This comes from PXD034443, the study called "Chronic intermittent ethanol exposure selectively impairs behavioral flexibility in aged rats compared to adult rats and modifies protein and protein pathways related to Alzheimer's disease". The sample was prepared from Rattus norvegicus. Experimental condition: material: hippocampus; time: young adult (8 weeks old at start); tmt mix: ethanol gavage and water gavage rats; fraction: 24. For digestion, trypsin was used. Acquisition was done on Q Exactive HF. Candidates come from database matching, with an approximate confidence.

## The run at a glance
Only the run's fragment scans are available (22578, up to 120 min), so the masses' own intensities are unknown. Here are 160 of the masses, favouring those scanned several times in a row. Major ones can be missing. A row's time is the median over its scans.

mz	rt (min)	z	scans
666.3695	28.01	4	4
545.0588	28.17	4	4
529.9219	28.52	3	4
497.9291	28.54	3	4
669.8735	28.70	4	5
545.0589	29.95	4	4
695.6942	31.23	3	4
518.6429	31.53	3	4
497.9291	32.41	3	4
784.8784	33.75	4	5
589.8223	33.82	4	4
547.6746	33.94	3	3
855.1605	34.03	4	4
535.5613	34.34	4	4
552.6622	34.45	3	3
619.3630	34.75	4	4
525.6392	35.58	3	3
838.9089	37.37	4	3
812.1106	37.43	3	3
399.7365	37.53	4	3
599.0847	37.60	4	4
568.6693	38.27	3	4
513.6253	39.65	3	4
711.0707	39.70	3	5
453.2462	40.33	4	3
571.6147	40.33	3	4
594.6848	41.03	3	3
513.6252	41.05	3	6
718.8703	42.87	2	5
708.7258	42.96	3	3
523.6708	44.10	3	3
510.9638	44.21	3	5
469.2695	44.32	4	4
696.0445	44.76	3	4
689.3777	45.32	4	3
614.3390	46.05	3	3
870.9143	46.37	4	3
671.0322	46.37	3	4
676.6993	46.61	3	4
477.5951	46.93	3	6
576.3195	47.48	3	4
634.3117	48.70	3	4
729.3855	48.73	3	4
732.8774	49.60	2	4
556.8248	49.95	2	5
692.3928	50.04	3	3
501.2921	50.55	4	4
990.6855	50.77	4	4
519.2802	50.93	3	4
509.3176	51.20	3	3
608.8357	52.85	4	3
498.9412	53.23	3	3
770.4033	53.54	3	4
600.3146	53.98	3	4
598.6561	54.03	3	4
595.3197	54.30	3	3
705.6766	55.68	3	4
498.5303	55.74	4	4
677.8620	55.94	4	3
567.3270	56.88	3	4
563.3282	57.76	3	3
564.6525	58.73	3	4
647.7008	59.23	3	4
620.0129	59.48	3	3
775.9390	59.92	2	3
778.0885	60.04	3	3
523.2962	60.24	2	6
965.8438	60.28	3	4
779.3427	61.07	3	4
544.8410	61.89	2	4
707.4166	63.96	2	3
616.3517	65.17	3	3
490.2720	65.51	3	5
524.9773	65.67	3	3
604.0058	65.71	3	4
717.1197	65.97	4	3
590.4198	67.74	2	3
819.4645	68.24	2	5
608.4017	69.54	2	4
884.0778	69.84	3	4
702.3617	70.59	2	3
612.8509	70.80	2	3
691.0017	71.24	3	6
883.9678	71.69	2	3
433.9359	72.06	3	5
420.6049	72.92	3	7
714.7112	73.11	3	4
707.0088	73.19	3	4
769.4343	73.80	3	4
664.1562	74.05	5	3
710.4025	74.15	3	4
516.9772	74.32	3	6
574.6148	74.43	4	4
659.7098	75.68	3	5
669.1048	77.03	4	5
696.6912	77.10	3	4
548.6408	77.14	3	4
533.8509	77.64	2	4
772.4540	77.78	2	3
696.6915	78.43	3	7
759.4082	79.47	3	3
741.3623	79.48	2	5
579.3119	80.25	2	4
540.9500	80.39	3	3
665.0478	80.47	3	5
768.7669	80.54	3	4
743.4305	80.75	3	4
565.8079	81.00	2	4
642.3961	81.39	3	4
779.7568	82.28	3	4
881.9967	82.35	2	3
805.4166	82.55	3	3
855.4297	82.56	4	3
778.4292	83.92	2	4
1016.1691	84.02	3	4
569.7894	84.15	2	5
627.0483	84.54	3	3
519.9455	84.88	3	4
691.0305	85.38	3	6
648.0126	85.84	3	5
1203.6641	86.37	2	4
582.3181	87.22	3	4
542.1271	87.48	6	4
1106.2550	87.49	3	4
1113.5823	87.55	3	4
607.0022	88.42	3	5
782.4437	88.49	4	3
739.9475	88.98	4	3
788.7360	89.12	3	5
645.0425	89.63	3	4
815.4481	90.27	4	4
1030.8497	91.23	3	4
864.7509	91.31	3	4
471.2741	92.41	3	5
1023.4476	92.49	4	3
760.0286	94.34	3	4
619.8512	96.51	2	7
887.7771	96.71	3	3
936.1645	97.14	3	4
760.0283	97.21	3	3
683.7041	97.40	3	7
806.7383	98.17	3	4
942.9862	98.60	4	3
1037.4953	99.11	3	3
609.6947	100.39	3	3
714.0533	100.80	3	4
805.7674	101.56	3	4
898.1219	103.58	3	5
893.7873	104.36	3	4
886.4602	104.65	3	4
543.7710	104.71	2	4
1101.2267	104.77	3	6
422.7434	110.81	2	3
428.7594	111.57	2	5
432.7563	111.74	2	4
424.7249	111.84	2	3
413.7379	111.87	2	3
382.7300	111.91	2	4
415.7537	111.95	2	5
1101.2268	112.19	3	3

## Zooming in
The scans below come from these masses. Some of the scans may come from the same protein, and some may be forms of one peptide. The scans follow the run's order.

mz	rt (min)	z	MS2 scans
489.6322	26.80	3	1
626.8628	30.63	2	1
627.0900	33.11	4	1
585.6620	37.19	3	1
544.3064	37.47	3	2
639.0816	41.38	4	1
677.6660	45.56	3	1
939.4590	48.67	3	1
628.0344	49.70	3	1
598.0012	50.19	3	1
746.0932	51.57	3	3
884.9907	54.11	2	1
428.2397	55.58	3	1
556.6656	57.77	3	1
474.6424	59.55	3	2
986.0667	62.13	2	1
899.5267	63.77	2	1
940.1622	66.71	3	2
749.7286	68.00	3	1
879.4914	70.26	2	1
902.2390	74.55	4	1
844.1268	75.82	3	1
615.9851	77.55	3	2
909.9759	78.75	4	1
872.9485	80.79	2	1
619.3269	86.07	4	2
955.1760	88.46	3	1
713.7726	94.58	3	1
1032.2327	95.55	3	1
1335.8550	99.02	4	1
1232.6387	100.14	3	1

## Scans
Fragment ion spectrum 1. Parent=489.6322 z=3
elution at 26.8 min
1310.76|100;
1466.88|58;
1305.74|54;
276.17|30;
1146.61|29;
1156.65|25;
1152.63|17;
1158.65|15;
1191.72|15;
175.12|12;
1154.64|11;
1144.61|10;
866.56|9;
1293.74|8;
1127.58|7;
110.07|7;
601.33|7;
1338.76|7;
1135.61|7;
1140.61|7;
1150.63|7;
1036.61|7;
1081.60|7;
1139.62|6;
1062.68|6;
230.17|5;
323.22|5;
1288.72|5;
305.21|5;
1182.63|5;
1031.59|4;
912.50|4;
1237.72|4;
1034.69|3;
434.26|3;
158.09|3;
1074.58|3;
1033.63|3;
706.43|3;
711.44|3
Fragment assignments: 158.09 [y1-NH3], 175.12 [y1], 276.17 [y2], 305.21 [whole tag], 434.26 [b1], 601.33 [y5], 866.56 [b2], 1033.63 [y6], 1034.69 [a4], 1062.68 [b4], 1191.72 [b5], 1466.88 [precursor]
Interpretation: (tmtpro)-EK(tmtpro)PVETR
Confidence in the match: confident, 99%
Protein: Tropomodulin-2 (Tmod2, P70566)

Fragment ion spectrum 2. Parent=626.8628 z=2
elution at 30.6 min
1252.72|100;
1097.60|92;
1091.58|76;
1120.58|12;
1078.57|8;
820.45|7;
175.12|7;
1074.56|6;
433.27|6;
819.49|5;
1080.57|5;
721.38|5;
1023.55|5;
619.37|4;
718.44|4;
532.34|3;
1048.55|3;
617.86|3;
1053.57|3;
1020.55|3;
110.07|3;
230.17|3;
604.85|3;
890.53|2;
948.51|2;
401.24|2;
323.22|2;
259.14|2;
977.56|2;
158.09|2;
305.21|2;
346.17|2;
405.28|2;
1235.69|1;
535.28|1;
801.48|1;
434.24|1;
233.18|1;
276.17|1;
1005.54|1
Fragment assignments: 158.09 [y1-NH3], 175.12 [y1], 259.14 [y2-NH3], 276.17 [y2], 305.21 [whole tag], 346.17 [y3-NH3], 405.28 [a1], 433.27 [b1], 434.24 [y4], 532.34 [b2], 535.28 [y5], 617.86 [precursor-H2O^2], 619.37 [b3], 718.44 [b4], 721.38 [y7], 801.48 [b5-H2O], 819.49 [b5], 820.45 [y8], 890.53 [b6], 977.56 [b7], 1252.72 [precursor]
Interpretation: (tmtpro)-QVSVTASTR
Confidence in the match: confident, 99%
Protein: Clustered mitochondria protein homolog (Cluh, A0A0U1RRV5)

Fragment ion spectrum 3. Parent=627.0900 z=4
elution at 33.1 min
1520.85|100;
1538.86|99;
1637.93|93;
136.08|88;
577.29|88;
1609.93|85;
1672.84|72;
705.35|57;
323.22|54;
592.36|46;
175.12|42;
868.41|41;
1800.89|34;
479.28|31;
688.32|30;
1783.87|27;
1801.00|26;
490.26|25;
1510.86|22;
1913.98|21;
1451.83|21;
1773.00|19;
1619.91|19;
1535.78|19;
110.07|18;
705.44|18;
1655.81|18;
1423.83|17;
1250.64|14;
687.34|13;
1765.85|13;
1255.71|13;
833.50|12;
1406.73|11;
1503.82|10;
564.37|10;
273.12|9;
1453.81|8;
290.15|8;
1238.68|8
Fragment assignments: 110.07 [immonium H], 136.08 [immonium Y], 175.12 [y1], 273.12 [y2-NH3], 290.15 [y2], 479.28 [b2], 490.26 [y4], 564.37 [a3], 577.29 [y5], 592.36 [b3], 687.34 [y6-H2O], 688.32 [y6-NH3], 705.35 [y6], 705.44 [b4], 833.50 [b5], 868.41 [y7], 1238.68 [b8-NH3], 1250.64 [y11], 1255.71 [b8], 1406.73 [y12], 1423.83 [a10], 1451.83 [b10], 1510.86 [a11], 1520.85 [b11-H2O], 1535.78 [y13], 1538.86 [b11], 1609.93 [a12], 1619.91 [b12-H2O], 1637.93 [b12], 1655.81 [y14-NH3], 1672.84 [y14], 1773.00 [a13], 1783.87 [y15-NH3], 1800.89 [y15], 1801.00 [b13], 1913.98 [y16]
Interpretation: (tmtpro)-SSILQHERPVSVYQSSIDR
Confidence in the match: confident, 99%
Protein: Sorbin and SH3 domain-containing protein 2 (Sorbs2, O35413)

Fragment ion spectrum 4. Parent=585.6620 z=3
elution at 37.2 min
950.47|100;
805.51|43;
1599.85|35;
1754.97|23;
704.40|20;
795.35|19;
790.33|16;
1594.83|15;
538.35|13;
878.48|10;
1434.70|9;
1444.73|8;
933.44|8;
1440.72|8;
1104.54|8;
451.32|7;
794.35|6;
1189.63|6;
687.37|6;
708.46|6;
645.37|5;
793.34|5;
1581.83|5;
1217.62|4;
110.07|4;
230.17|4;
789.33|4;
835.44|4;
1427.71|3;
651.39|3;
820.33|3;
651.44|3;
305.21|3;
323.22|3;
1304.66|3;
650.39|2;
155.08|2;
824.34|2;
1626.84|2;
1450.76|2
Fragment assignments: 155.08 [int PG], 305.21 [whole tag], 451.32 [y1], 538.35 [y2], 651.44 [y3], 687.37 [b3-NH3], 704.40 [b3], 708.46 [y4], 805.51 [y5], 835.44 [b4], 933.44 [b5-NH3], 950.47 [b5], 1104.54 [b7], 1189.63 [a8], 1217.62 [b8], 1304.66 [b9], 1754.97 [precursor]
Interpretation: (tmtpro)-RQDMDPGLSK(tmtpro)
Confidence in the match: confident, 99%
Protein: Sorbin and SH3 domain-containing protein 2 (Sorbs2, O35413)

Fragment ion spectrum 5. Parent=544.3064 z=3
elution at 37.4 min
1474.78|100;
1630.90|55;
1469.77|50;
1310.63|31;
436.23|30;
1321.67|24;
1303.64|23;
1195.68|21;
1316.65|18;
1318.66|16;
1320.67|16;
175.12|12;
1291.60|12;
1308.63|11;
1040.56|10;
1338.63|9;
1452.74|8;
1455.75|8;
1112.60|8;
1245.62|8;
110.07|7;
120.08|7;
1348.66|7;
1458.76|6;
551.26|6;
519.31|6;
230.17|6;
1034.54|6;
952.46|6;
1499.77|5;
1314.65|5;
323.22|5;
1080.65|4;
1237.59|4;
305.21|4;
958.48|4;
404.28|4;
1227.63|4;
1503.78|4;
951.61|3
Fragment assignments: 120.08 [immonium F], 175.12 [y1], 305.21 [whole tag], 404.28 [b1], 436.23 [y3], 519.31 [b2], 551.26 [y4], 951.61 [b3], 1080.65 [b4], 1112.60 [y6], 1195.68 [b5], 1227.63 [y7], 1630.90 [precursor]
Interpretation: (tmtpro)-VDK(tmtpro)EDFNR
Confidence in the match: confident, 99%
Protein: Rap guanine nucleotide exchange factor 4 (Rapgef4, D3KR63)

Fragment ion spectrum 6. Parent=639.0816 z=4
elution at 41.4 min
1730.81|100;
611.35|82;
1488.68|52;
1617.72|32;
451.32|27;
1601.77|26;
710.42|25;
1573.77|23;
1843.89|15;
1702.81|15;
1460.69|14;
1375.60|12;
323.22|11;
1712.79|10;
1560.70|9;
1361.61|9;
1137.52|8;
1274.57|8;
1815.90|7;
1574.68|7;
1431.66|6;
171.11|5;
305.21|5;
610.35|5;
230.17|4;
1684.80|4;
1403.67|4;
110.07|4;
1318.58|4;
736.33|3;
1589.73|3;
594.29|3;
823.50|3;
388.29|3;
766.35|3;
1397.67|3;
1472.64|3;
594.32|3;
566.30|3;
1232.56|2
Fragment assignments: 110.07 [immonium H], 171.11 [int GI], 305.21 [whole tag], 451.32 [y1], 594.32 [y2-NH3], 611.35 [y2], 710.42 [y3], 736.33 [b12-NH3^2], 823.50 [y4], 1403.67 [a11], 1431.66 [b11], 1460.69 [a12], 1488.68 [b12], 1573.77 [a13], 1601.77 [b13], 1702.81 [a14], 1712.79 [b14-H2O], 1730.81 [b14], 1815.90 [a15], 1843.89 [b15]
Interpretation: (tmtpro)-IGAQSHGDNSC(cam)GIEIVC(cam)K(tmtpro)
Confidence in the match: fairly confident, 90%
Protein: phosphatidylinositol-3,5-bisphosphate 3-phosphatase (Mtmr1, A0A8I5Y1D5)

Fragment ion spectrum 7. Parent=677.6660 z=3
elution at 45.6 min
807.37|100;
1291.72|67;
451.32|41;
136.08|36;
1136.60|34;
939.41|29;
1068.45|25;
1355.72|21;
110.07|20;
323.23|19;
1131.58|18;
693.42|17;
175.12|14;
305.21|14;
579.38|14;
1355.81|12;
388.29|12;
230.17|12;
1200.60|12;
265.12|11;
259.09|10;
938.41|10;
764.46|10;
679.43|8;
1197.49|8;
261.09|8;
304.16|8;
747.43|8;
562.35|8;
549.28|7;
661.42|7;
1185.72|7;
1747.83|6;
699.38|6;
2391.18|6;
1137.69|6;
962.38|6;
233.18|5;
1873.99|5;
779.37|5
Fragment assignments: 305.21 [whole tag], 451.32 [y1], 549.28 [b2], 562.35 [y2-NH3], 579.38 [y2], 693.42 [y3], 747.43 [y4-NH3], 764.46 [y4], 779.37 [a4], 807.37 [b4], 938.41 [b5]
Interpretation: (tmtpro)-DEEEMEEAANQK(tmtpro)
Confidence in the match: confident, 99%
Protein: Voltage-dependent N-type calcium channel subunit alpha-1B (Cacna1b, Q02294)

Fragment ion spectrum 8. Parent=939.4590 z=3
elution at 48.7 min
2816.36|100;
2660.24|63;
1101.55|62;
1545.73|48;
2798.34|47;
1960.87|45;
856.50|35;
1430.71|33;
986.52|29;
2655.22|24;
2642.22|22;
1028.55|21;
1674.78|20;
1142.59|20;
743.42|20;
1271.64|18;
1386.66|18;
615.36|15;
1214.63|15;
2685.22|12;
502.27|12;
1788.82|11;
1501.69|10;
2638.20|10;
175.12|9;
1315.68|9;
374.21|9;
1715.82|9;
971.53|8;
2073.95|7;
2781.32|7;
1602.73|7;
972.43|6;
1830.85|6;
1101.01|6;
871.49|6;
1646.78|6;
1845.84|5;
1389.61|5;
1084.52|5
Fragment assignments: 175.12 [y1], 374.21 [y3], 502.27 [y4], 615.36 [y5], 743.42 [y6], 856.50 [y7], 871.49 [b5], 971.53 [y8], 972.43 [b15-NH3^2], 986.52 [b6], 1028.55 [y9], 1084.52 [b7-NH3], 1101.55 [b7], 1142.59 [y10], 1214.63 [b8], 1271.64 [y11], 1315.68 [b9], 1386.66 [y12], 1430.71 [b10], 1501.69 [y13], 1545.73 [b11], 1602.73 [y14], 1646.78 [a12], 1674.78 [b12], 1715.82 [y15], 1788.82 [b13], 1830.85 [y16], 1845.84 [b14], 1960.87 [b15], 2073.95 [b16], 2816.36 [precursor]
Interpretation: (tmtpro)-RPSPEDDLTDDENGDIQLQAQR
Confidence in the match: confident, 99%
Protein: E3 ubiquitin-protein ligase (Nedd4a, A6KEM8)

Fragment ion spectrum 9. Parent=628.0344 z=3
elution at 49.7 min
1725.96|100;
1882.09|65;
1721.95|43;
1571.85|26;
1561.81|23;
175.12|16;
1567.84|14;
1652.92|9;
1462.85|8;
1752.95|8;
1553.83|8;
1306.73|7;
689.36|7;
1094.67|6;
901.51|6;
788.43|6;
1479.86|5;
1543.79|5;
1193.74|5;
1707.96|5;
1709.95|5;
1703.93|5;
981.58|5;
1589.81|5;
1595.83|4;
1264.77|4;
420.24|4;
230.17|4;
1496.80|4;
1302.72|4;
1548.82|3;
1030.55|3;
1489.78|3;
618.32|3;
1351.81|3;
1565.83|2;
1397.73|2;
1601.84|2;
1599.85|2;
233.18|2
Fragment assignments: 175.12 [y1], 420.24 [b1], 618.32 [y6], 689.36 [y7], 788.43 [y8], 901.51 [y9], 981.58 [b3], 1030.55 [y10], 1094.67 [b4], 1193.74 [b5], 1264.77 [b6], 1351.81 [b7], 1462.85 [y11], 1479.86 [b9], 1707.96 [b11], 1882.09 [precursor]
Interpretation: (tmtpro)-DK(tmtpro)ELVASAGLDR
Confidence in the match: confident, 99%
Protein: WD repeat-containing protein 48 (Wdr48, A6I3Y0)

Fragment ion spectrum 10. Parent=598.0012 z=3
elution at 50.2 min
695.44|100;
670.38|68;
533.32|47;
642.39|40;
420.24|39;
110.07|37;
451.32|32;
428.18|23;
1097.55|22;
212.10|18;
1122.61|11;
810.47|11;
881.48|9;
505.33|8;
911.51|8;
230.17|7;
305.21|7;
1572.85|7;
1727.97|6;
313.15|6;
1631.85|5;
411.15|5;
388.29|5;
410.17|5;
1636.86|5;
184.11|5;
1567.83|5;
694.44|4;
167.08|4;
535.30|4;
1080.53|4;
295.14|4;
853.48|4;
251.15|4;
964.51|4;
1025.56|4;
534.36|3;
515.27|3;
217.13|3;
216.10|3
Fragment assignments: 110.07 [immonium H], 184.11 [int PN-CO], 212.10 [int PN], 216.10 [int NT], 251.15 [int LH], 295.14 [int PNT-H2O], 305.21 [whole tag], 313.15 [int PNT], 420.24 [b1], 428.18 [int PNTD], 451.32 [y1], 505.33 [a2], 533.32 [b2], 642.39 [a3], 670.38 [b3], 695.44 [y3], 810.47 [y4], 853.48 [a5], 881.48 [b5], 911.51 [y5], 964.51 [b6-H2O], 1025.56 [y6], 1080.53 [b7-NH3], 1097.55 [b7], 1122.61 [y7]
Interpretation: (tmtpro)-DLHPNTDPFK(tmtpro)
Confidence in the match: confident, 99%
Protein: Cadherin-13 (Cdh13, F1M7X3)

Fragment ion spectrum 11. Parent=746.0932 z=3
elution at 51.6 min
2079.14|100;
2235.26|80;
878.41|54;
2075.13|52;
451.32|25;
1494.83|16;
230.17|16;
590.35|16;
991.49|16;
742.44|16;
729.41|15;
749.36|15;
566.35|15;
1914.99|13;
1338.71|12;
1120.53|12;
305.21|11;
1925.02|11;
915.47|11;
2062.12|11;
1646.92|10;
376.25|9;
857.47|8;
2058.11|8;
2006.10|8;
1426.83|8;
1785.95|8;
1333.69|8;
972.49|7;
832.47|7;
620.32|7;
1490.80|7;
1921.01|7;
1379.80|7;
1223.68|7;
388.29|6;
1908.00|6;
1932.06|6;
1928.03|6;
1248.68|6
Fragment assignments: 305.21 [whole tag], 376.25 [b1], 451.32 [y1], 590.35 [b3], 742.44 [y3], 832.47 [b5], 857.47 [y4], 972.49 [y5], 1379.80 [b7], 1494.83 [b8], 1646.92 [y8], 1785.95 [b10]
Interpretation: (tmtpro)-AVDLEK(tmtpro)DDYQK(tmtpro)
Confidence in the match: confident, 99%
Protein: Hdc homolog, cell cycle regulator (Heca, F1M590)

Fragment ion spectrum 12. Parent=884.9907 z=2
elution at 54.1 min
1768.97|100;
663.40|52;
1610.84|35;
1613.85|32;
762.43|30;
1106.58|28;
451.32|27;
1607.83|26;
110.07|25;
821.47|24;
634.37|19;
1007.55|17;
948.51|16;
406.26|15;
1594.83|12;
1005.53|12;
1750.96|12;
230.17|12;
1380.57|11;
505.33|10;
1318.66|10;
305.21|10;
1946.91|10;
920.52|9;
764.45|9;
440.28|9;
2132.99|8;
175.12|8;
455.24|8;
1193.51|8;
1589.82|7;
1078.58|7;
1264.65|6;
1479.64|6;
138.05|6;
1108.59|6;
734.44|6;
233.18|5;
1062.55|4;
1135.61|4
Fragment assignments: 305.21 [whole tag], 406.26 [b1], 451.32 [y1], 505.33 [b2], 634.37 [b3], 663.40 [y3], 734.44 [a4], 762.43 [b4], 764.45 [y4], 821.47 [y5], 920.52 [a5], 948.51 [b5], 1005.53 [b6], 1007.55 [y6], 1078.58 [a7], 1106.58 [b7], 1135.61 [y7], 1264.65 [y8], 1318.66 [b9], 1768.97 [precursor]
Interpretation: (tmtpro)-TVEQWGTPDK(tmtpro)
Confidence in the match: confident, 99%
Protein: E3 ubiquitin-protein ligase (Nedd4a, A6KEM8)

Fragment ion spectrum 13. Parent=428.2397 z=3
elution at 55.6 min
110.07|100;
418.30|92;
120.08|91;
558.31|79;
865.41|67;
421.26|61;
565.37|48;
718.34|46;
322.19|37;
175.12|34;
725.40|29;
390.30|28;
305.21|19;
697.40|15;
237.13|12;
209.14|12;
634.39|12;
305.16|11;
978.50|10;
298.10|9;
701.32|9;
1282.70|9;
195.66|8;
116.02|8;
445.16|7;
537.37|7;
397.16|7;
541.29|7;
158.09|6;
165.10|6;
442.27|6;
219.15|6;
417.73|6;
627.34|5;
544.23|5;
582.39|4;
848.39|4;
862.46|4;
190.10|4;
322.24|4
Fragment assignments: 110.07 [immonium H], 120.08 [immonium F], 158.09 [y1-NH3], 175.12 [y1], 209.14 [int HV-CO], 237.13 [int HV], 298.10 [int C(cam)H], 305.16 [y2-NH3], 305.21 [whole tag], 322.19 [y2], 390.30 [a1], 397.16 [int C(cam)HV], 418.30 [b1], 421.26 [y3], 445.16 [int FC(cam)H], 537.37 [a2], 541.29 [y4-NH3], 544.23 [int FC(cam)HV], 558.31 [y4], 565.37 [b2], 697.40 [a3], 701.32 [y5-NH3], 718.34 [y5], 725.40 [b3], 848.39 [y6-NH3], 862.46 [b4], 865.41 [y6], 1282.70 [precursor]
Interpretation: (tmtpro)-IFC(cam)HVFR
Confidence in the match: confident, 99%
Protein: E3 ubiquitin-protein ligase HACE1 (Hace1, D3ZBM7)

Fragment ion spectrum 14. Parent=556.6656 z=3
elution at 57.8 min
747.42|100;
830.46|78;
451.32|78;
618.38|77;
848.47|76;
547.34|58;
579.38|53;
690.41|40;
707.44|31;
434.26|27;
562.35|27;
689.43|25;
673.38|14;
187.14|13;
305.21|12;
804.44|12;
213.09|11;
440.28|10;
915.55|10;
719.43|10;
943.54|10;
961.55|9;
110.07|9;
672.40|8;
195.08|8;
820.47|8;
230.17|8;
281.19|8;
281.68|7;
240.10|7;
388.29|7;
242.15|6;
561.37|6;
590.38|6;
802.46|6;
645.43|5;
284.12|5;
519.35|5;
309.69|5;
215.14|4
Fragment assignments: 187.14 [int TL-CO], 215.14 [int TL], 242.15 [int LQ], 281.68 [y2-NH3^2], 305.21 [whole tag], 434.26 [b1], 451.32 [y1], 519.35 [a2], 547.34 [b2], 561.37 [y2-H2O], 562.35 [y2-NH3], 579.38 [y2], 590.38 [a3], 618.38 [b3], 689.43 [y3-H2O], 690.41 [y3-NH3], 707.44 [y3], 719.43 [a4], 747.42 [b4], 820.47 [a5], 830.46 [b5-H2O], 848.47 [b5], 943.54 [b6-H2O], 961.55 [b6]
Interpretation: (tmtpro)-ELAETLQQK(tmtpro)
Confidence in the match: confident, 99%
Protein: peptidyl-tRNA hydrolase (Ptrhd1, D3ZBG6)

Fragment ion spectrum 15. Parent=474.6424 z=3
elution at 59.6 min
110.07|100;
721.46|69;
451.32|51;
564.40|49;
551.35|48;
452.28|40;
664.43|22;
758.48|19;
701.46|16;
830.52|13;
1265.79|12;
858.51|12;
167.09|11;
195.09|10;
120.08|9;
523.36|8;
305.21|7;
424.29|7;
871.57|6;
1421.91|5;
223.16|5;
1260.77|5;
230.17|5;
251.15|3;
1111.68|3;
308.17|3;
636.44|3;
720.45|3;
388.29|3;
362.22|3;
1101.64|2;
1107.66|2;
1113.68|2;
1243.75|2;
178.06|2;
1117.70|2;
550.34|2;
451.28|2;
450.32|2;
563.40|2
Fragment assignments: 110.07 [immonium H], 120.08 [immonium F], 167.09 [int GH-CO], 195.09 [int GH], 223.16 [int HL-CO], 251.15 [int HL], 305.21 [whole tag], 308.17 [int IGH], 424.29 [a1], 451.32 [y1], 452.28 [b1], 523.36 [a2], 551.35 [b2], 564.40 [y2], 636.44 [a3], 664.43 [b3], 701.46 [y3], 721.46 [b4], 758.48 [y4], 830.52 [a5], 858.51 [b5], 871.57 [y5], 1421.91 [precursor]
Interpretation: (tmtpro)-FVIGHLK(tmtpro)
Confidence in the match: confident, 99%
Protein: Acyl-CoA 6-desaturase (Fads2, Q9Z122) (or a close relative)

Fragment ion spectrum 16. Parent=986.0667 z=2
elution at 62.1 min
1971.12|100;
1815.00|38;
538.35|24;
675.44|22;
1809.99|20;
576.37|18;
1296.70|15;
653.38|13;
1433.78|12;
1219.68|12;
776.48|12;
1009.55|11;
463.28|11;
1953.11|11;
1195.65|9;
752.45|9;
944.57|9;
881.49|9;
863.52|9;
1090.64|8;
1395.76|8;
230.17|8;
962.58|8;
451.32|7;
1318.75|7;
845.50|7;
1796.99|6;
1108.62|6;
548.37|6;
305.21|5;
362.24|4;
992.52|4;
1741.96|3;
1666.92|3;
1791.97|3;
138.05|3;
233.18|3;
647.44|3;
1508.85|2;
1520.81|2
Fragment assignments: 305.21 [whole tag], 362.24 [b1], 451.32 [y1], 463.28 [b2], 538.35 [y2], 548.37 [a3], 576.37 [b3], 647.44 [a4], 653.38 [y3], 675.44 [b4], 752.45 [y4], 776.48 [b5], 845.50 [b6-H2O], 863.52 [b6], 881.49 [y5], 944.57 [b7-H2O], 962.58 [b7], 992.52 [y6-NH3], 1009.55 [y6], 1090.64 [b8], 1108.62 [y7], 1195.65 [y8], 1219.68 [b9], 1296.70 [y9], 1318.75 [b10], 1395.76 [y10], 1433.78 [b11], 1508.85 [y11], 1520.81 [b12], 1971.12 [precursor]
Interpretation: (tmtpro)-GTIVTSVQEVDSK(tmtpro)
Confidence in the match: confident, 99%
Protein: Basigin (Bsg, P26453)

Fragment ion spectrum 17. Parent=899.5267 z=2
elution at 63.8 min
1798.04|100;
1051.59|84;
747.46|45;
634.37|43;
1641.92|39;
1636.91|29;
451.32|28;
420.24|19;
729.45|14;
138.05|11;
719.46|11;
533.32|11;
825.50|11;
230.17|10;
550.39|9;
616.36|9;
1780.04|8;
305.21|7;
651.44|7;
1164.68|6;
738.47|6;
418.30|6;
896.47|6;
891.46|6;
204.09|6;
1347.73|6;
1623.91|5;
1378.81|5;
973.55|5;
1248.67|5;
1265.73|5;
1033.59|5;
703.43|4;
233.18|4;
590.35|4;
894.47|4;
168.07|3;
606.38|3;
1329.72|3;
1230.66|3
Fragment assignments: 305.21 [whole tag], 420.24 [b1], 451.32 [y1], 533.32 [b2], 550.39 [y2], 606.38 [a3], 616.36 [b3-H2O], 634.37 [b3], 651.44 [y3], 719.46 [a4], 729.45 [b4-H2O], 738.47 [y4], 747.46 [b4], 825.50 [y5], 973.55 [b6], 1033.59 [y7-H2O], 1051.59 [y7], 1164.68 [y8], 1230.66 [b9-H2O], 1248.67 [b9], 1265.73 [y9], 1329.72 [b10-H2O], 1347.73 [b10], 1378.81 [y10], 1798.04 [precursor]
Interpretation: (tmtpro)-DLTIPESSTVK(tmtpro)
Confidence in the match: confident, 99%
Protein: Cytokine-like nuclear factor N-PAC (Glyr1, Q5RKH0)

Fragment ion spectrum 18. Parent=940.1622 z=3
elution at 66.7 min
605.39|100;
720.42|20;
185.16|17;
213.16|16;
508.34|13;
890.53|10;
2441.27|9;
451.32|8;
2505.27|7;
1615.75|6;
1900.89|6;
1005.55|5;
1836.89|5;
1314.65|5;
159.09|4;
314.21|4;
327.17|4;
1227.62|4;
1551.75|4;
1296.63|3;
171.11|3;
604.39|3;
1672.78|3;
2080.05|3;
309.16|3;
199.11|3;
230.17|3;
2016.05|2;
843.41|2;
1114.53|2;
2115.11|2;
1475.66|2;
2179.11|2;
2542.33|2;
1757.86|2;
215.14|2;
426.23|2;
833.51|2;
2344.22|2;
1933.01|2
Fragment assignments: 159.09 [immonium W], 171.11 [int GL], 185.16 [a2], 199.11 [int TP], 213.16 [b2], 215.14 [int LT], 309.16 [int PTQ-H2O], 314.21 [b3], 327.17 [int PTQ], 426.23 [int PTQV], 451.32 [y1], 508.34 [y2], 605.39 [y3], 720.42 [y4], 833.51 [y5], 890.53 [y6], 1005.55 [y7], 1933.01 [y15], 2016.05 [y16-CH4SO], 2080.05 [y16], 2115.11 [y17-CH4SO], 2179.11 [y17], 2344.22 [y19-CH4SO], 2441.27 [y20-CH4SO], 2505.27 [y20], 2542.33 [y21-CH4SO]
Interpretation: VLTPTQVM(ox)NRPSSISWDGLDPGK(tmtpro)
Confidence in the match: leaning, 75%
Other contenders: VLTPTQVMNRPSSISW(ox)DGLDPGK(tmtpro) (doubtful, 15%)
Protein: Phosphatidylethanolamine-binding protein 1 (Pebp1, P31044)

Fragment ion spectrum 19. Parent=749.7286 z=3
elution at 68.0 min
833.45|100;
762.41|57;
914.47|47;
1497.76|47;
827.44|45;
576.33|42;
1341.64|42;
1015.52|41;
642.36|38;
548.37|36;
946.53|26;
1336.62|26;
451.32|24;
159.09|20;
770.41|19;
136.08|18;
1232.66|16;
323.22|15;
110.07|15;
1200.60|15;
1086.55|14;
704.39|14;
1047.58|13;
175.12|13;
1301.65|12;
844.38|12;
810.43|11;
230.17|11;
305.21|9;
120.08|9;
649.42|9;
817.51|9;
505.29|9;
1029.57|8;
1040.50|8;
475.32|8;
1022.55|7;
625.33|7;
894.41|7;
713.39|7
Fragment assignments: 159.09 [immonium W], 175.12 [y1], 305.21 [whole tag], 505.29 [b2], 576.33 [b3], 625.33 [y5-NH3], 642.36 [y5], 713.39 [y6], 762.41 [b4], 770.41 [y7], 827.44 [y8], 833.45 [b5], 914.47 [y9], 946.53 [b6], 1015.52 [y10], 1029.57 [b7-H2O], 1047.58 [b7], 1086.55 [y11], 1200.60 [y12], 1232.66 [b9], 1301.65 [y13]
Interpretation: (tmtpro)-EAAWAITNATSGGAPEQIR
Confidence in the match: confident, 99%
Protein: Importin subunit alpha-6 (Kpna5, Q56R16)

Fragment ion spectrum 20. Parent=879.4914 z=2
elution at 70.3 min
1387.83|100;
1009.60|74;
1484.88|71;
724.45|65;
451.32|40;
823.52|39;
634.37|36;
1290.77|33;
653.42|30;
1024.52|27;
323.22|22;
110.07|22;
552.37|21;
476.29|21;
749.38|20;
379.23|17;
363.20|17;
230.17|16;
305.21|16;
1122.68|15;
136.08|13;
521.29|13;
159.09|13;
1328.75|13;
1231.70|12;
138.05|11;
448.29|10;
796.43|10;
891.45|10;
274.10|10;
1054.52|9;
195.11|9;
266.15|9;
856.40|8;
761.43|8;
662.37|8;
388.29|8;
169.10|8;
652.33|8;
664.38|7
Fragment assignments: 159.09 [immonium W], 169.10 [int PA], 195.11 [int PP], 266.15 [int PPA], 274.10 [b3], 305.21 [whole tag], 363.20 [int PPPA], 379.23 [int PPAI], 451.32 [y1], 476.29 [int PPPAI], 552.37 [y2], 653.42 [y3], 662.37 [int PPPAIW], 664.38 [int PPAIWV], 724.45 [y4], 749.38 [b8], 823.52 [y5], 1009.60 [y6], 1122.68 [y7], 1290.77 [y9], 1387.83 [y10], 1484.88 [y11]
Interpretation: SADPPPAIWVATTK(tmtpro)
Confidence in the match: confident, 99%
Protein: WD repeat-containing protein 48 (Wdr48, A6I3Y0)

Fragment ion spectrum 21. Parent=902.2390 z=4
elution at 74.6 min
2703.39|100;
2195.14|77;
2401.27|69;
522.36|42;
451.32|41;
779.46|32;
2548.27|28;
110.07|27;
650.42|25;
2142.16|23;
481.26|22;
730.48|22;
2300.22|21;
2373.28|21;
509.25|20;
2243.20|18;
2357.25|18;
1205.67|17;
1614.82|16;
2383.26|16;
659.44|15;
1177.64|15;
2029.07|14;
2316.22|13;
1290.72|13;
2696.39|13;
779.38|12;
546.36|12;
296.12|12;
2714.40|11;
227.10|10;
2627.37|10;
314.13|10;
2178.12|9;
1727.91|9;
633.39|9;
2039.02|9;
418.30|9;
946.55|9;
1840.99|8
Fragment assignments: 227.10 [int PE], 296.12 [int PES-H2O], 314.13 [int PES], 418.30 [b1], 451.32 [y1], 522.36 [y2], 546.36 [b2], 633.39 [y3-NH3], 650.42 [y3], 659.44 [b3], 730.48 [b4], 779.46 [y4], 946.55 [b6], 1177.64 [b9], 1205.67 [y8], 1290.72 [b10], 2029.07 [b16], 2142.16 [b17], 2243.20 [b18], 2300.22 [b19], 2316.22 [y18], 2373.28 [a20], 2383.26 [b20-H2O], 2401.27 [b20], 2627.37 [b22], 2696.39 [b23-H2O], 2714.40 [b23]
Interpretation: (tmtpro)-IQIASESSGIPERPC(cam)VLTGTPESIEQAK(tmtpro)
Confidence in the match: confident, 99%
Protein: Far upstream element binding protein 3 (Fubp3, G3V829)

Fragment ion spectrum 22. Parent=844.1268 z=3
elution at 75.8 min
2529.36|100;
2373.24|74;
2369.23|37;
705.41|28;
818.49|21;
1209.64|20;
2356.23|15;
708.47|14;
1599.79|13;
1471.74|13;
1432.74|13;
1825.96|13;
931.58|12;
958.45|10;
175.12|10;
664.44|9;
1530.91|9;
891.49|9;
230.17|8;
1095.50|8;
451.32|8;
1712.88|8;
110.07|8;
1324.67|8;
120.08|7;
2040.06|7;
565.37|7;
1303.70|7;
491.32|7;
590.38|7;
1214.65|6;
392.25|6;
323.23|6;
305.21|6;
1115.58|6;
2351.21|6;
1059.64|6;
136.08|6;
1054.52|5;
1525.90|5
Fragment assignments: 120.08 [immonium F], 175.12 [y1], 305.21 [whole tag], 392.25 [b1], 491.32 [b2], 590.38 [b3], 705.41 [b4], 708.47 [y3], 818.49 [b5], 931.58 [b6], 1059.64 [b7], 1209.64 [y7], 1324.67 [y8], 1471.74 [y9], 1599.79 [y10], 1712.88 [y11], 1825.96 [y12], 2040.06 [y14]
Interpretation: (tmtpro)-SVVDLIQFDQEEDTK(tmtpro)R
Confidence in the match: confident, 99%
Protein: Ufm1-specific protease 2 (Ufsp2, Q5XIB4)

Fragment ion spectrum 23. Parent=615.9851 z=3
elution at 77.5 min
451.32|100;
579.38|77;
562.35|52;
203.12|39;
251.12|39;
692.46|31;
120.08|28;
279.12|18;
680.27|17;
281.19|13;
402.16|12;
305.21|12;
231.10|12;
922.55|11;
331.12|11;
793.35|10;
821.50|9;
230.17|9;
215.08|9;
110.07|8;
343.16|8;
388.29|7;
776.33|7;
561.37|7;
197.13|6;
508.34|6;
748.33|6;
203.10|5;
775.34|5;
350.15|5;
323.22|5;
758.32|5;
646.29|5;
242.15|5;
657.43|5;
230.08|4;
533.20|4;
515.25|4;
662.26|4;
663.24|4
Fragment assignments: nothing assigned
Interpretation: unidentified

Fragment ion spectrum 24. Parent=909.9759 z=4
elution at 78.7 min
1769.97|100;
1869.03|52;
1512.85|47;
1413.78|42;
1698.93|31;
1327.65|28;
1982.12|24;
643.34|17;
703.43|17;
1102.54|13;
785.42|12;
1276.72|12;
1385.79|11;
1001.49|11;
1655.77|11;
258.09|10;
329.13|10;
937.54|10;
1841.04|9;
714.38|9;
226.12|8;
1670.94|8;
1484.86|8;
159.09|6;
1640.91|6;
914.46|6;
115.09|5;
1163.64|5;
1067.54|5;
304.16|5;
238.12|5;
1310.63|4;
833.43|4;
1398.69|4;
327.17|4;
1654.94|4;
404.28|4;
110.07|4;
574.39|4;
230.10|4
Fragment assignments: 110.07 [immonium H], 159.09 [immonium W], 226.12 [int PQ], 230.10 [int PC(cam)-CO], 258.09 [int PC(cam)], 304.16 [y2], 327.17 [int PQT], 329.13 [int PC(cam)A], 404.28 [b1], 574.39 [b3], 643.34 [y5], 703.43 [b4], 714.38 [y6], 785.42 [y7], 914.46 [y8], 937.54 [b6], 1001.49 [y9], 1102.54 [y10], 1163.64 [b8], 1276.72 [b9], 1310.63 [y12-NH3], 1327.65 [y12], 1385.79 [a10], 1398.69 [y13], 1413.78 [b10], 1484.86 [a11], 1512.85 [b11], 1655.77 [y15], 1670.94 [a12], 1698.93 [b12], 1769.97 [b13], 1841.04 [a14], 1869.03 [b14], 1982.12 [b15]
Interpretation: (tmtpro)-VAVEPHPELHVWAVLPC(cam)APQTSEAAPLEER
Confidence in the match: confident, 99%
Protein: Iron-sulfur cluster assembly factor IBA57, mitochondrial (Iba57, D4ADG2)

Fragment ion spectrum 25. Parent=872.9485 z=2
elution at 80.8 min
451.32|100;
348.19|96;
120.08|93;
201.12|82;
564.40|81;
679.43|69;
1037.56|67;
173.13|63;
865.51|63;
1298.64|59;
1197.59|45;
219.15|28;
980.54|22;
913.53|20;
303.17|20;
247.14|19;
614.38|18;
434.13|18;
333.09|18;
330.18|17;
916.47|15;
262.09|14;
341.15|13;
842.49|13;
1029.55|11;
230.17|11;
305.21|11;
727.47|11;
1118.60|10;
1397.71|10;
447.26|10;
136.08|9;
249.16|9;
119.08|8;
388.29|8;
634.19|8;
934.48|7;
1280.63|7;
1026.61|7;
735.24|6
Fragment assignments: 120.08 [immonium F], 173.13 [a2], 201.12 [b2], 219.15 [int FV-CO], 247.14 [int FV], 262.09 [int TC(cam)], 305.21 [whole tag], 330.18 [b3-H2O], 333.09 [int C(cam)GD], 348.19 [b3], 434.13 [int TC(cam)GD], 447.26 [b4], 451.32 [y1], 564.40 [y2], 679.43 [y3], 865.51 [y4], 980.54 [y5], 1037.56 [y6], 1197.59 [y7], 1280.63 [y8-H2O], 1298.64 [y8], 1397.71 [y9]
Interpretation: SIFVTC(cam)GDWDLK(tmtpro)
Confidence in the match: confident, 99%
Protein: Similar to prion protein interacting protein 1, isoform CRA_b (LOC313535, A6JZE0)

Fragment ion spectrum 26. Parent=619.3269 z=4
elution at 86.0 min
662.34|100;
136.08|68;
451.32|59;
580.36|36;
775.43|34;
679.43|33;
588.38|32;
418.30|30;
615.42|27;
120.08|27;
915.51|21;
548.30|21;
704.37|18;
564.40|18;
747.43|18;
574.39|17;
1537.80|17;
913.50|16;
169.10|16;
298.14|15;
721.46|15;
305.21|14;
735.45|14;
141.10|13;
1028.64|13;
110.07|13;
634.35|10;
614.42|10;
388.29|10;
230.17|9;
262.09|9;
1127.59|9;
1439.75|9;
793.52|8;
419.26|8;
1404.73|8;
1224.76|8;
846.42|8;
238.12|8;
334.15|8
Fragment assignments: 110.07 [immonium H], 120.08 [immonium F], 136.08 [immonium Y], 141.10 [int PA-CO], 169.10 [int PA], 298.14 [int PAE], 305.21 [whole tag], 419.26 [b2], 451.32 [y1], 548.30 [b3], 588.38 [y2], 634.35 [a4], 662.34 [b4], 735.45 [y3], 747.43 [a5], 775.43 [b5], 1439.75 [y9]
Interpretation: (tmtpro)-GGENIYPAELEDFFHK(tmtpro)
Confidence in the match: confident, 99%
Protein: Medium-chain acyl-CoA ligase ACSF2, mitochondrial (Acsf2, Q499N5)

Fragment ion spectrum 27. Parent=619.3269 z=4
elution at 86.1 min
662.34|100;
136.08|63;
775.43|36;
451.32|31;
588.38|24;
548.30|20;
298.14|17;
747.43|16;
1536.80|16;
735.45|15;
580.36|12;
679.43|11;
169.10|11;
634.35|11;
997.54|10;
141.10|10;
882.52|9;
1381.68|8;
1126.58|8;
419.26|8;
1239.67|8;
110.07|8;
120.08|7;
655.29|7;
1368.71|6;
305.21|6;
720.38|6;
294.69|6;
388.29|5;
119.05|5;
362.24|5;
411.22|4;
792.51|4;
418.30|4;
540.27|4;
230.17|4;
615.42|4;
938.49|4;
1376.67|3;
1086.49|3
Same precursor as scan 26 and at about the same time. Recurring here: scan 26's b2, b3, b4, b5, y1, y2 and y3.
Fragment assignments: 110.07 [immonium H], 120.08 [immonium F], 136.08 [immonium Y], 141.10 [int PA-CO], 169.10 [int PA], 294.69 [y2^2], 298.14 [int PAE], 305.21 [whole tag], 362.24 [b1], 411.22 [int PAEL], 419.26 [b2], 451.32 [y1], 540.27 [int PAELE], 548.30 [b3], 588.38 [y2], 634.35 [a4], 655.29 [int PAELED], 662.34 [b4], 720.38 [y9^2], 735.45 [y3], 747.43 [a5], 775.43 [b5], 882.52 [y4], 938.49 [b6], 997.54 [y5], 1126.58 [y6], 1239.67 [y7], 1368.71 [y8], 1536.80 [y10]
Interpretation: (tmtpro)-GGENIYPAELEDFFHK(tmtpro)
Confidence in the match: confident, 99%
Protein: Medium-chain acyl-CoA ligase ACSF2, mitochondrial (Acsf2, Q499N5)

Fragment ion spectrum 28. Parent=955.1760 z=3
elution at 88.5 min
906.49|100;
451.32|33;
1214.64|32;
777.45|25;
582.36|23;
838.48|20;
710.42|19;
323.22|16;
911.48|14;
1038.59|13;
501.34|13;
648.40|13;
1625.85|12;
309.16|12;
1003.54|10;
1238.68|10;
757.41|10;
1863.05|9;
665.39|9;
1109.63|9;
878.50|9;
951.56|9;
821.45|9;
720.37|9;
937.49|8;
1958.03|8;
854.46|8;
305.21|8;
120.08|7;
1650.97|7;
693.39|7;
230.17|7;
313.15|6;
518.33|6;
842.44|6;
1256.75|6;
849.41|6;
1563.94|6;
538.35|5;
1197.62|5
Fragment assignments: 120.08 [immonium F], 305.21 [whole tag], 309.16 [int PPN], 313.15 [int NPT], 451.32 [y1], 501.34 [b2], 582.36 [y2], 648.40 [b3], 693.39 [y3-NH3], 710.42 [y3], 777.45 [b4], 821.45 [y4-NH3], 838.48 [y4], 878.50 [a5], 906.49 [b5], 951.56 [y5], 1003.54 [b6], 1038.59 [y6], 1109.63 [y7], 1197.62 [b8-NH3], 1214.64 [b8], 1238.68 [y8], 1625.85 [b12], 1958.03 [y15]
Interpretation: (tmtpro)-PVFEEPPNPTNVEASLQQMK(tmtpro)
Confidence in the match: confident, 99%
Protein: Tropomodulin-2 (Tmod2, P70566)

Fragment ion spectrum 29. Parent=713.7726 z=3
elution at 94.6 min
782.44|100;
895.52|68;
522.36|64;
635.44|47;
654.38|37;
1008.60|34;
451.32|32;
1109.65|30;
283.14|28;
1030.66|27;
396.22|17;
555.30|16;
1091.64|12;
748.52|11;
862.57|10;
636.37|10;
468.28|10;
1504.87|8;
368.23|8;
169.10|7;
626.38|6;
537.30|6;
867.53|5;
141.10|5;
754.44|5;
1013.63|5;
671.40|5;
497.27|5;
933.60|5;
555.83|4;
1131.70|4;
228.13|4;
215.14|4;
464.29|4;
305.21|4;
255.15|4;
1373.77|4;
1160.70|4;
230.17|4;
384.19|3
Fragment assignments: 141.10 [int PA-CO], 169.10 [int PA], 215.14 [int LT], 228.13 [int VQ], 283.14 [int PAN], 305.21 [whole tag], 384.19 [int TPAN], 396.22 [int PANL], 451.32 [y1], 468.28 [b1], 522.36 [y2], 537.30 [b2-H2O], 555.30 [b2], 626.38 [a3], 635.44 [y3], 636.37 [b3-H2O], 654.38 [b3], 748.52 [y4], 754.44 [a4], 782.44 [b4], 862.57 [y5], 867.53 [a5], 895.52 [b5], 933.60 [y6], 1008.60 [b6], 1013.63 [y7-NH3], 1030.66 [y7], 1091.64 [b7-H2O], 1109.65 [b7], 1131.70 [y8], 1373.77 [b10-H2O], 1504.87 [b11]
Interpretation: (tmtpro)-YSVQLLTPANLLAK(tmtpro)
Confidence in the match: confident, 99%
Protein: RuvB-like 1 (Ruvbl1, P60123)

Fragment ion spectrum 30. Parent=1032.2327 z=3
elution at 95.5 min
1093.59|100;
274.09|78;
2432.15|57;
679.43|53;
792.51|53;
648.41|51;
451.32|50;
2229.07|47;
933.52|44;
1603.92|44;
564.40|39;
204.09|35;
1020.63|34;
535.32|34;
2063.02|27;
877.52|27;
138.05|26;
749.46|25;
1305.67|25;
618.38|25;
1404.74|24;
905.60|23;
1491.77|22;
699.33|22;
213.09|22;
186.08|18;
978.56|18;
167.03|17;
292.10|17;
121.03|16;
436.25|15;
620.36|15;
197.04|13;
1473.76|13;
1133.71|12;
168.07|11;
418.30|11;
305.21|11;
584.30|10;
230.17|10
Fragment assignments: 213.09 [int DP], 305.21 [whole tag], 436.25 [b1], 451.32 [y1], 535.32 [b2], 564.40 [y2], 584.30 [int PGTTNL], 648.41 [b3], 679.43 [y3], 749.46 [b4], 792.51 [y4], 877.52 [b5], 905.60 [y5], 978.56 [b6], 1020.63 [y6], 1093.59 [b7], 1133.71 [y7], 1305.67 [b9], 1404.74 [b10], 1473.76 [b11-H2O], 1491.77 [b11], 1603.92 [y12]
Interpretation: (tmtpro)-MVITQTDPDVSPGTTNLDIIDLK(tmtpro)
Confidence in the match: confident, 99%
Protein: MAM domain-containing glycosylphosphatidylinositol anchor protein 2 (Mdga2, P60756)

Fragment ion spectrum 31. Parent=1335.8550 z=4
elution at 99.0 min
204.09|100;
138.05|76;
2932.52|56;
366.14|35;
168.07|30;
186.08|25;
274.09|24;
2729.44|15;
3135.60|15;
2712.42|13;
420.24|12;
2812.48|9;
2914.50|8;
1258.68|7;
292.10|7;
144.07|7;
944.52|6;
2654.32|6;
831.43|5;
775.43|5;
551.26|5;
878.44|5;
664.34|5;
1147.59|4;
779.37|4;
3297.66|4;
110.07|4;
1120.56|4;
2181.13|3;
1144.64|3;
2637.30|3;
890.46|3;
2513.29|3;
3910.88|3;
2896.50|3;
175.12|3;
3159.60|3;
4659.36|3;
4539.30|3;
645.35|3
Fragment assignments: 138.05 [HexNAc fragment], 144.07 [HexNAc fragment], 168.07 [HexNAc-2H2O], 175.12 [y1], 186.08 [HexNAc-H2O], 204.09 [HexNAc], 274.09 [NeuAc-H2O], 292.10 [NeuAc], 366.14 [HexHexNAc], 420.24 [b1], 645.35 [b4], 775.43 [y7], 831.43 [b5], 890.46 [y8], 944.52 [b6], 1144.64 [b8], 1147.59 [y11], 1258.68 [b9], 2729.44 [Y0], 2932.52 [Y1], 3135.60 [Y2], 3297.66 [Y3]
Interpretation: (tmtpro)-DPAGWLSINPINGTVDTTAVLDR with an N-glycan of about 2611 Da, composition not settled
Confidence in the match: fairly confident, 90%
Protein: Cadherin-13 (Cdh13, F1M7X3)

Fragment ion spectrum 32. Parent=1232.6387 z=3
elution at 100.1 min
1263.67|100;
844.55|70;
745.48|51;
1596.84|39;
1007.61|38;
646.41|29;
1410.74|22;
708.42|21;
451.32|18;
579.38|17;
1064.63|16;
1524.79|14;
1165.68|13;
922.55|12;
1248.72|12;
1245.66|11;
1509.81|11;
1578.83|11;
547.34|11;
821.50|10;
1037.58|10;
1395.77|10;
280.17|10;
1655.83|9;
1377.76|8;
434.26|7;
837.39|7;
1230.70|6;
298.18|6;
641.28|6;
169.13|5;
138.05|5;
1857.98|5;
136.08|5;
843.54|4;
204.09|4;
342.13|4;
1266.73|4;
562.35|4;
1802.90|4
Fragment assignments: 136.08 [immonium Y], 280.17 [int PVT-H2O], 298.18 [int PVT], 342.13 [int PED], 434.26 [b1], 451.32 [y1], 547.34 [b2], 562.35 [y2-NH3], 579.38 [y2], 646.41 [b3], 708.42 [y3], 745.48 [b4], 821.50 [y4], 844.55 [b5], 922.55 [y5], 1007.61 [b6], 1037.58 [y6], 1064.63 [b7], 1165.68 [b8], 1245.66 [y8-H2O], 1248.72 [b9-H2O], 1263.67 [y8], 1266.73 [b9], 1377.76 [b10-H2O], 1395.77 [b10], 1410.74 [y9], 1509.81 [b11], 1524.79 [y10], 1578.83 [b12-H2O], 1596.84 [b12], 1655.83 [y11], 1802.90 [y12]
Interpretation: (tmtpro)-ELVVVYGTTENSPVTFMNFPEDTLEQK(tmtpro)
Confidence in the match: confident, 99%
Protein: Medium-chain acyl-CoA ligase ACSF2, mitochondrial (Acsf2, Q499N5)

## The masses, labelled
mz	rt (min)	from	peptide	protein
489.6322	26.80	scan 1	(tmtpro)-EK(tmtpro)PVETR	Tmod2
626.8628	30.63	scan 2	(tmtpro)-QVSVTASTR	Cluh
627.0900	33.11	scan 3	(tmtpro)-SSILQHERPVSVYQSSIDR	Sorbs2
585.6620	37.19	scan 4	(tmtpro)-RQDMDPGLSK(tmtpro)	Sorbs2
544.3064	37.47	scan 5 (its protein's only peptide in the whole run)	(tmtpro)-VDK(tmtpro)EDFNR	Rapgef4 (rests on one peptide)
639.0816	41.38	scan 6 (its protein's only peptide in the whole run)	(tmtpro)-IGAQSHGDNSC(cam)GIEIVC(cam)K(tmtpro)	Mtmr1 (rests on one peptide)
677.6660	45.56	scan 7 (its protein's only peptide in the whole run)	(tmtpro)-DEEEMEEAANQK(tmtpro)	Cacna1b (rests on one peptide)
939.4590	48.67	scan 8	(tmtpro)-RPSPEDDLTDDENGDIQLQAQR	Nedd4a
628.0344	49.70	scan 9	(tmtpro)-DK(tmtpro)ELVASAGLDR	Wdr48
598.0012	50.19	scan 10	(tmtpro)-DLHPNTDPFK(tmtpro)	Cdh13
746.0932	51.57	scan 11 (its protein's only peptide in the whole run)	(tmtpro)-AVDLEK(tmtpro)DDYQK(tmtpro)	Heca (rests on one peptide)
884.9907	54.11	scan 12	(tmtpro)-TVEQWGTPDK(tmtpro)	Nedd4a
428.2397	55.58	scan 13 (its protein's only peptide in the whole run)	(tmtpro)-IFC(cam)HVFR	Hace1 (rests on one peptide)
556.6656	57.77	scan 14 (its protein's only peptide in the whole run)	(tmtpro)-ELAETLQQK(tmtpro)	Ptrhd1 (rests on one peptide)
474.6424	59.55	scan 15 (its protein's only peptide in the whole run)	(tmtpro)-FVIGHLK(tmtpro)	Fads2 (or a close relative) (rests on one peptide)
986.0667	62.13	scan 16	(tmtpro)-GTIVTSVQEVDSK(tmtpro)	Bsg
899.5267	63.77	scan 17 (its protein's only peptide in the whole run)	(tmtpro)-DLTIPESSTVK(tmtpro)	Glyr1 (rests on one peptide)
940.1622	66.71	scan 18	VLTPTQVM(ox)NRPSSISWDGLDPGK(tmtpro) (site uncertain)	Pebp1
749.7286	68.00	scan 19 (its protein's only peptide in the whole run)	(tmtpro)-EAAWAITNATSGGAPEQIR	Kpna5 (rests on one peptide)
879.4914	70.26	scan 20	SADPPPAIWVATTK(tmtpro)	Wdr48
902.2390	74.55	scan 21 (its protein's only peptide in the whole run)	(tmtpro)-IQIASESSGIPERPC(cam)VLTGTPESIEQAK(tmtpro)	Fubp3 (rests on one peptide)
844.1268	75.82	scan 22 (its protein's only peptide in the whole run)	(tmtpro)-SVVDLIQFDQEEDTK(tmtpro)R	Ufsp2 (rests on one peptide)
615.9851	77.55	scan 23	not assigned	-
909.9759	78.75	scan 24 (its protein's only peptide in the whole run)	(tmtpro)-VAVEPHPELHVWAVLPC(cam)APQTSEAAPLEER	Iba57 (rests on one peptide)
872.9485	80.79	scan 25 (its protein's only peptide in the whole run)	SIFVTC(cam)GDWDLK(tmtpro)	Similar to prion protein interacting protein 1, isoform CRA_b (A6JZE0) (rests on one peptide)
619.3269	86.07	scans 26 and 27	(tmtpro)-GGENIYPAELEDFFHK(tmtpro)	Acsf2
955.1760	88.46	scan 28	(tmtpro)-PVFEEPPNPTNVEASLQQMK(tmtpro)	Tmod2
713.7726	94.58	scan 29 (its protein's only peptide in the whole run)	(tmtpro)-YSVQLLTPANLLAK(tmtpro)	Ruvbl1 (rests on one peptide)
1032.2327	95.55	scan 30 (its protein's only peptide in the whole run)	(tmtpro)-MVITQTDPDVSPGTTNLDIIDLK(tmtpro)	Mdga2 (rests on one peptide)
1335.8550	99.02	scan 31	(tmtpro)-DPAGWLSINPINGTVDTTAVLDR plus an N-glycan near 2611 Da; its composition is open	Cdh13
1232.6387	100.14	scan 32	(tmtpro)-ELVVVYGTTENSPVTFMNFPEDTLEQK(tmtpro)	Acsf2

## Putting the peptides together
- Scans 1 and 28: 2 peptides of Tropomodulin-2 (Tmod2, P70566). These scans cover residues 102-108 and 174-193 of its 351 residues.
- Scans 3 and 4: 2 peptides of Sorbin and SH3 domain-containing protein 2 (Sorbs2, O35413). These scans cover residues 315-333 and 781-790 of its 1196 residues.
- Scans 8 and 12: 2 peptides of E3 ubiquitin-protein ligase (Nedd4a, A6KEM8). These scans cover residues 169-190 and 730-739 of its 779 residues.
- Scans 9 and 20: 2 peptides of WD repeat-containing protein 48 (Wdr48, A6I3Y0). These scans cover residues 128-139 and 305-318 of its 712 residues.
- Scans 10 and 31: 2 peptides of Cadherin-13 (Cdh13, F1M7X3). These scans cover residues 549-571 and 640-649 of its 744 residues.
- Scans 26, 27 and 32: 2 peptides of Medium-chain acyl-CoA ligase ACSF2, mitochondrial (Acsf2, Q499N5). These scans cover residues 403-429 and 516-531 of its 615 residues.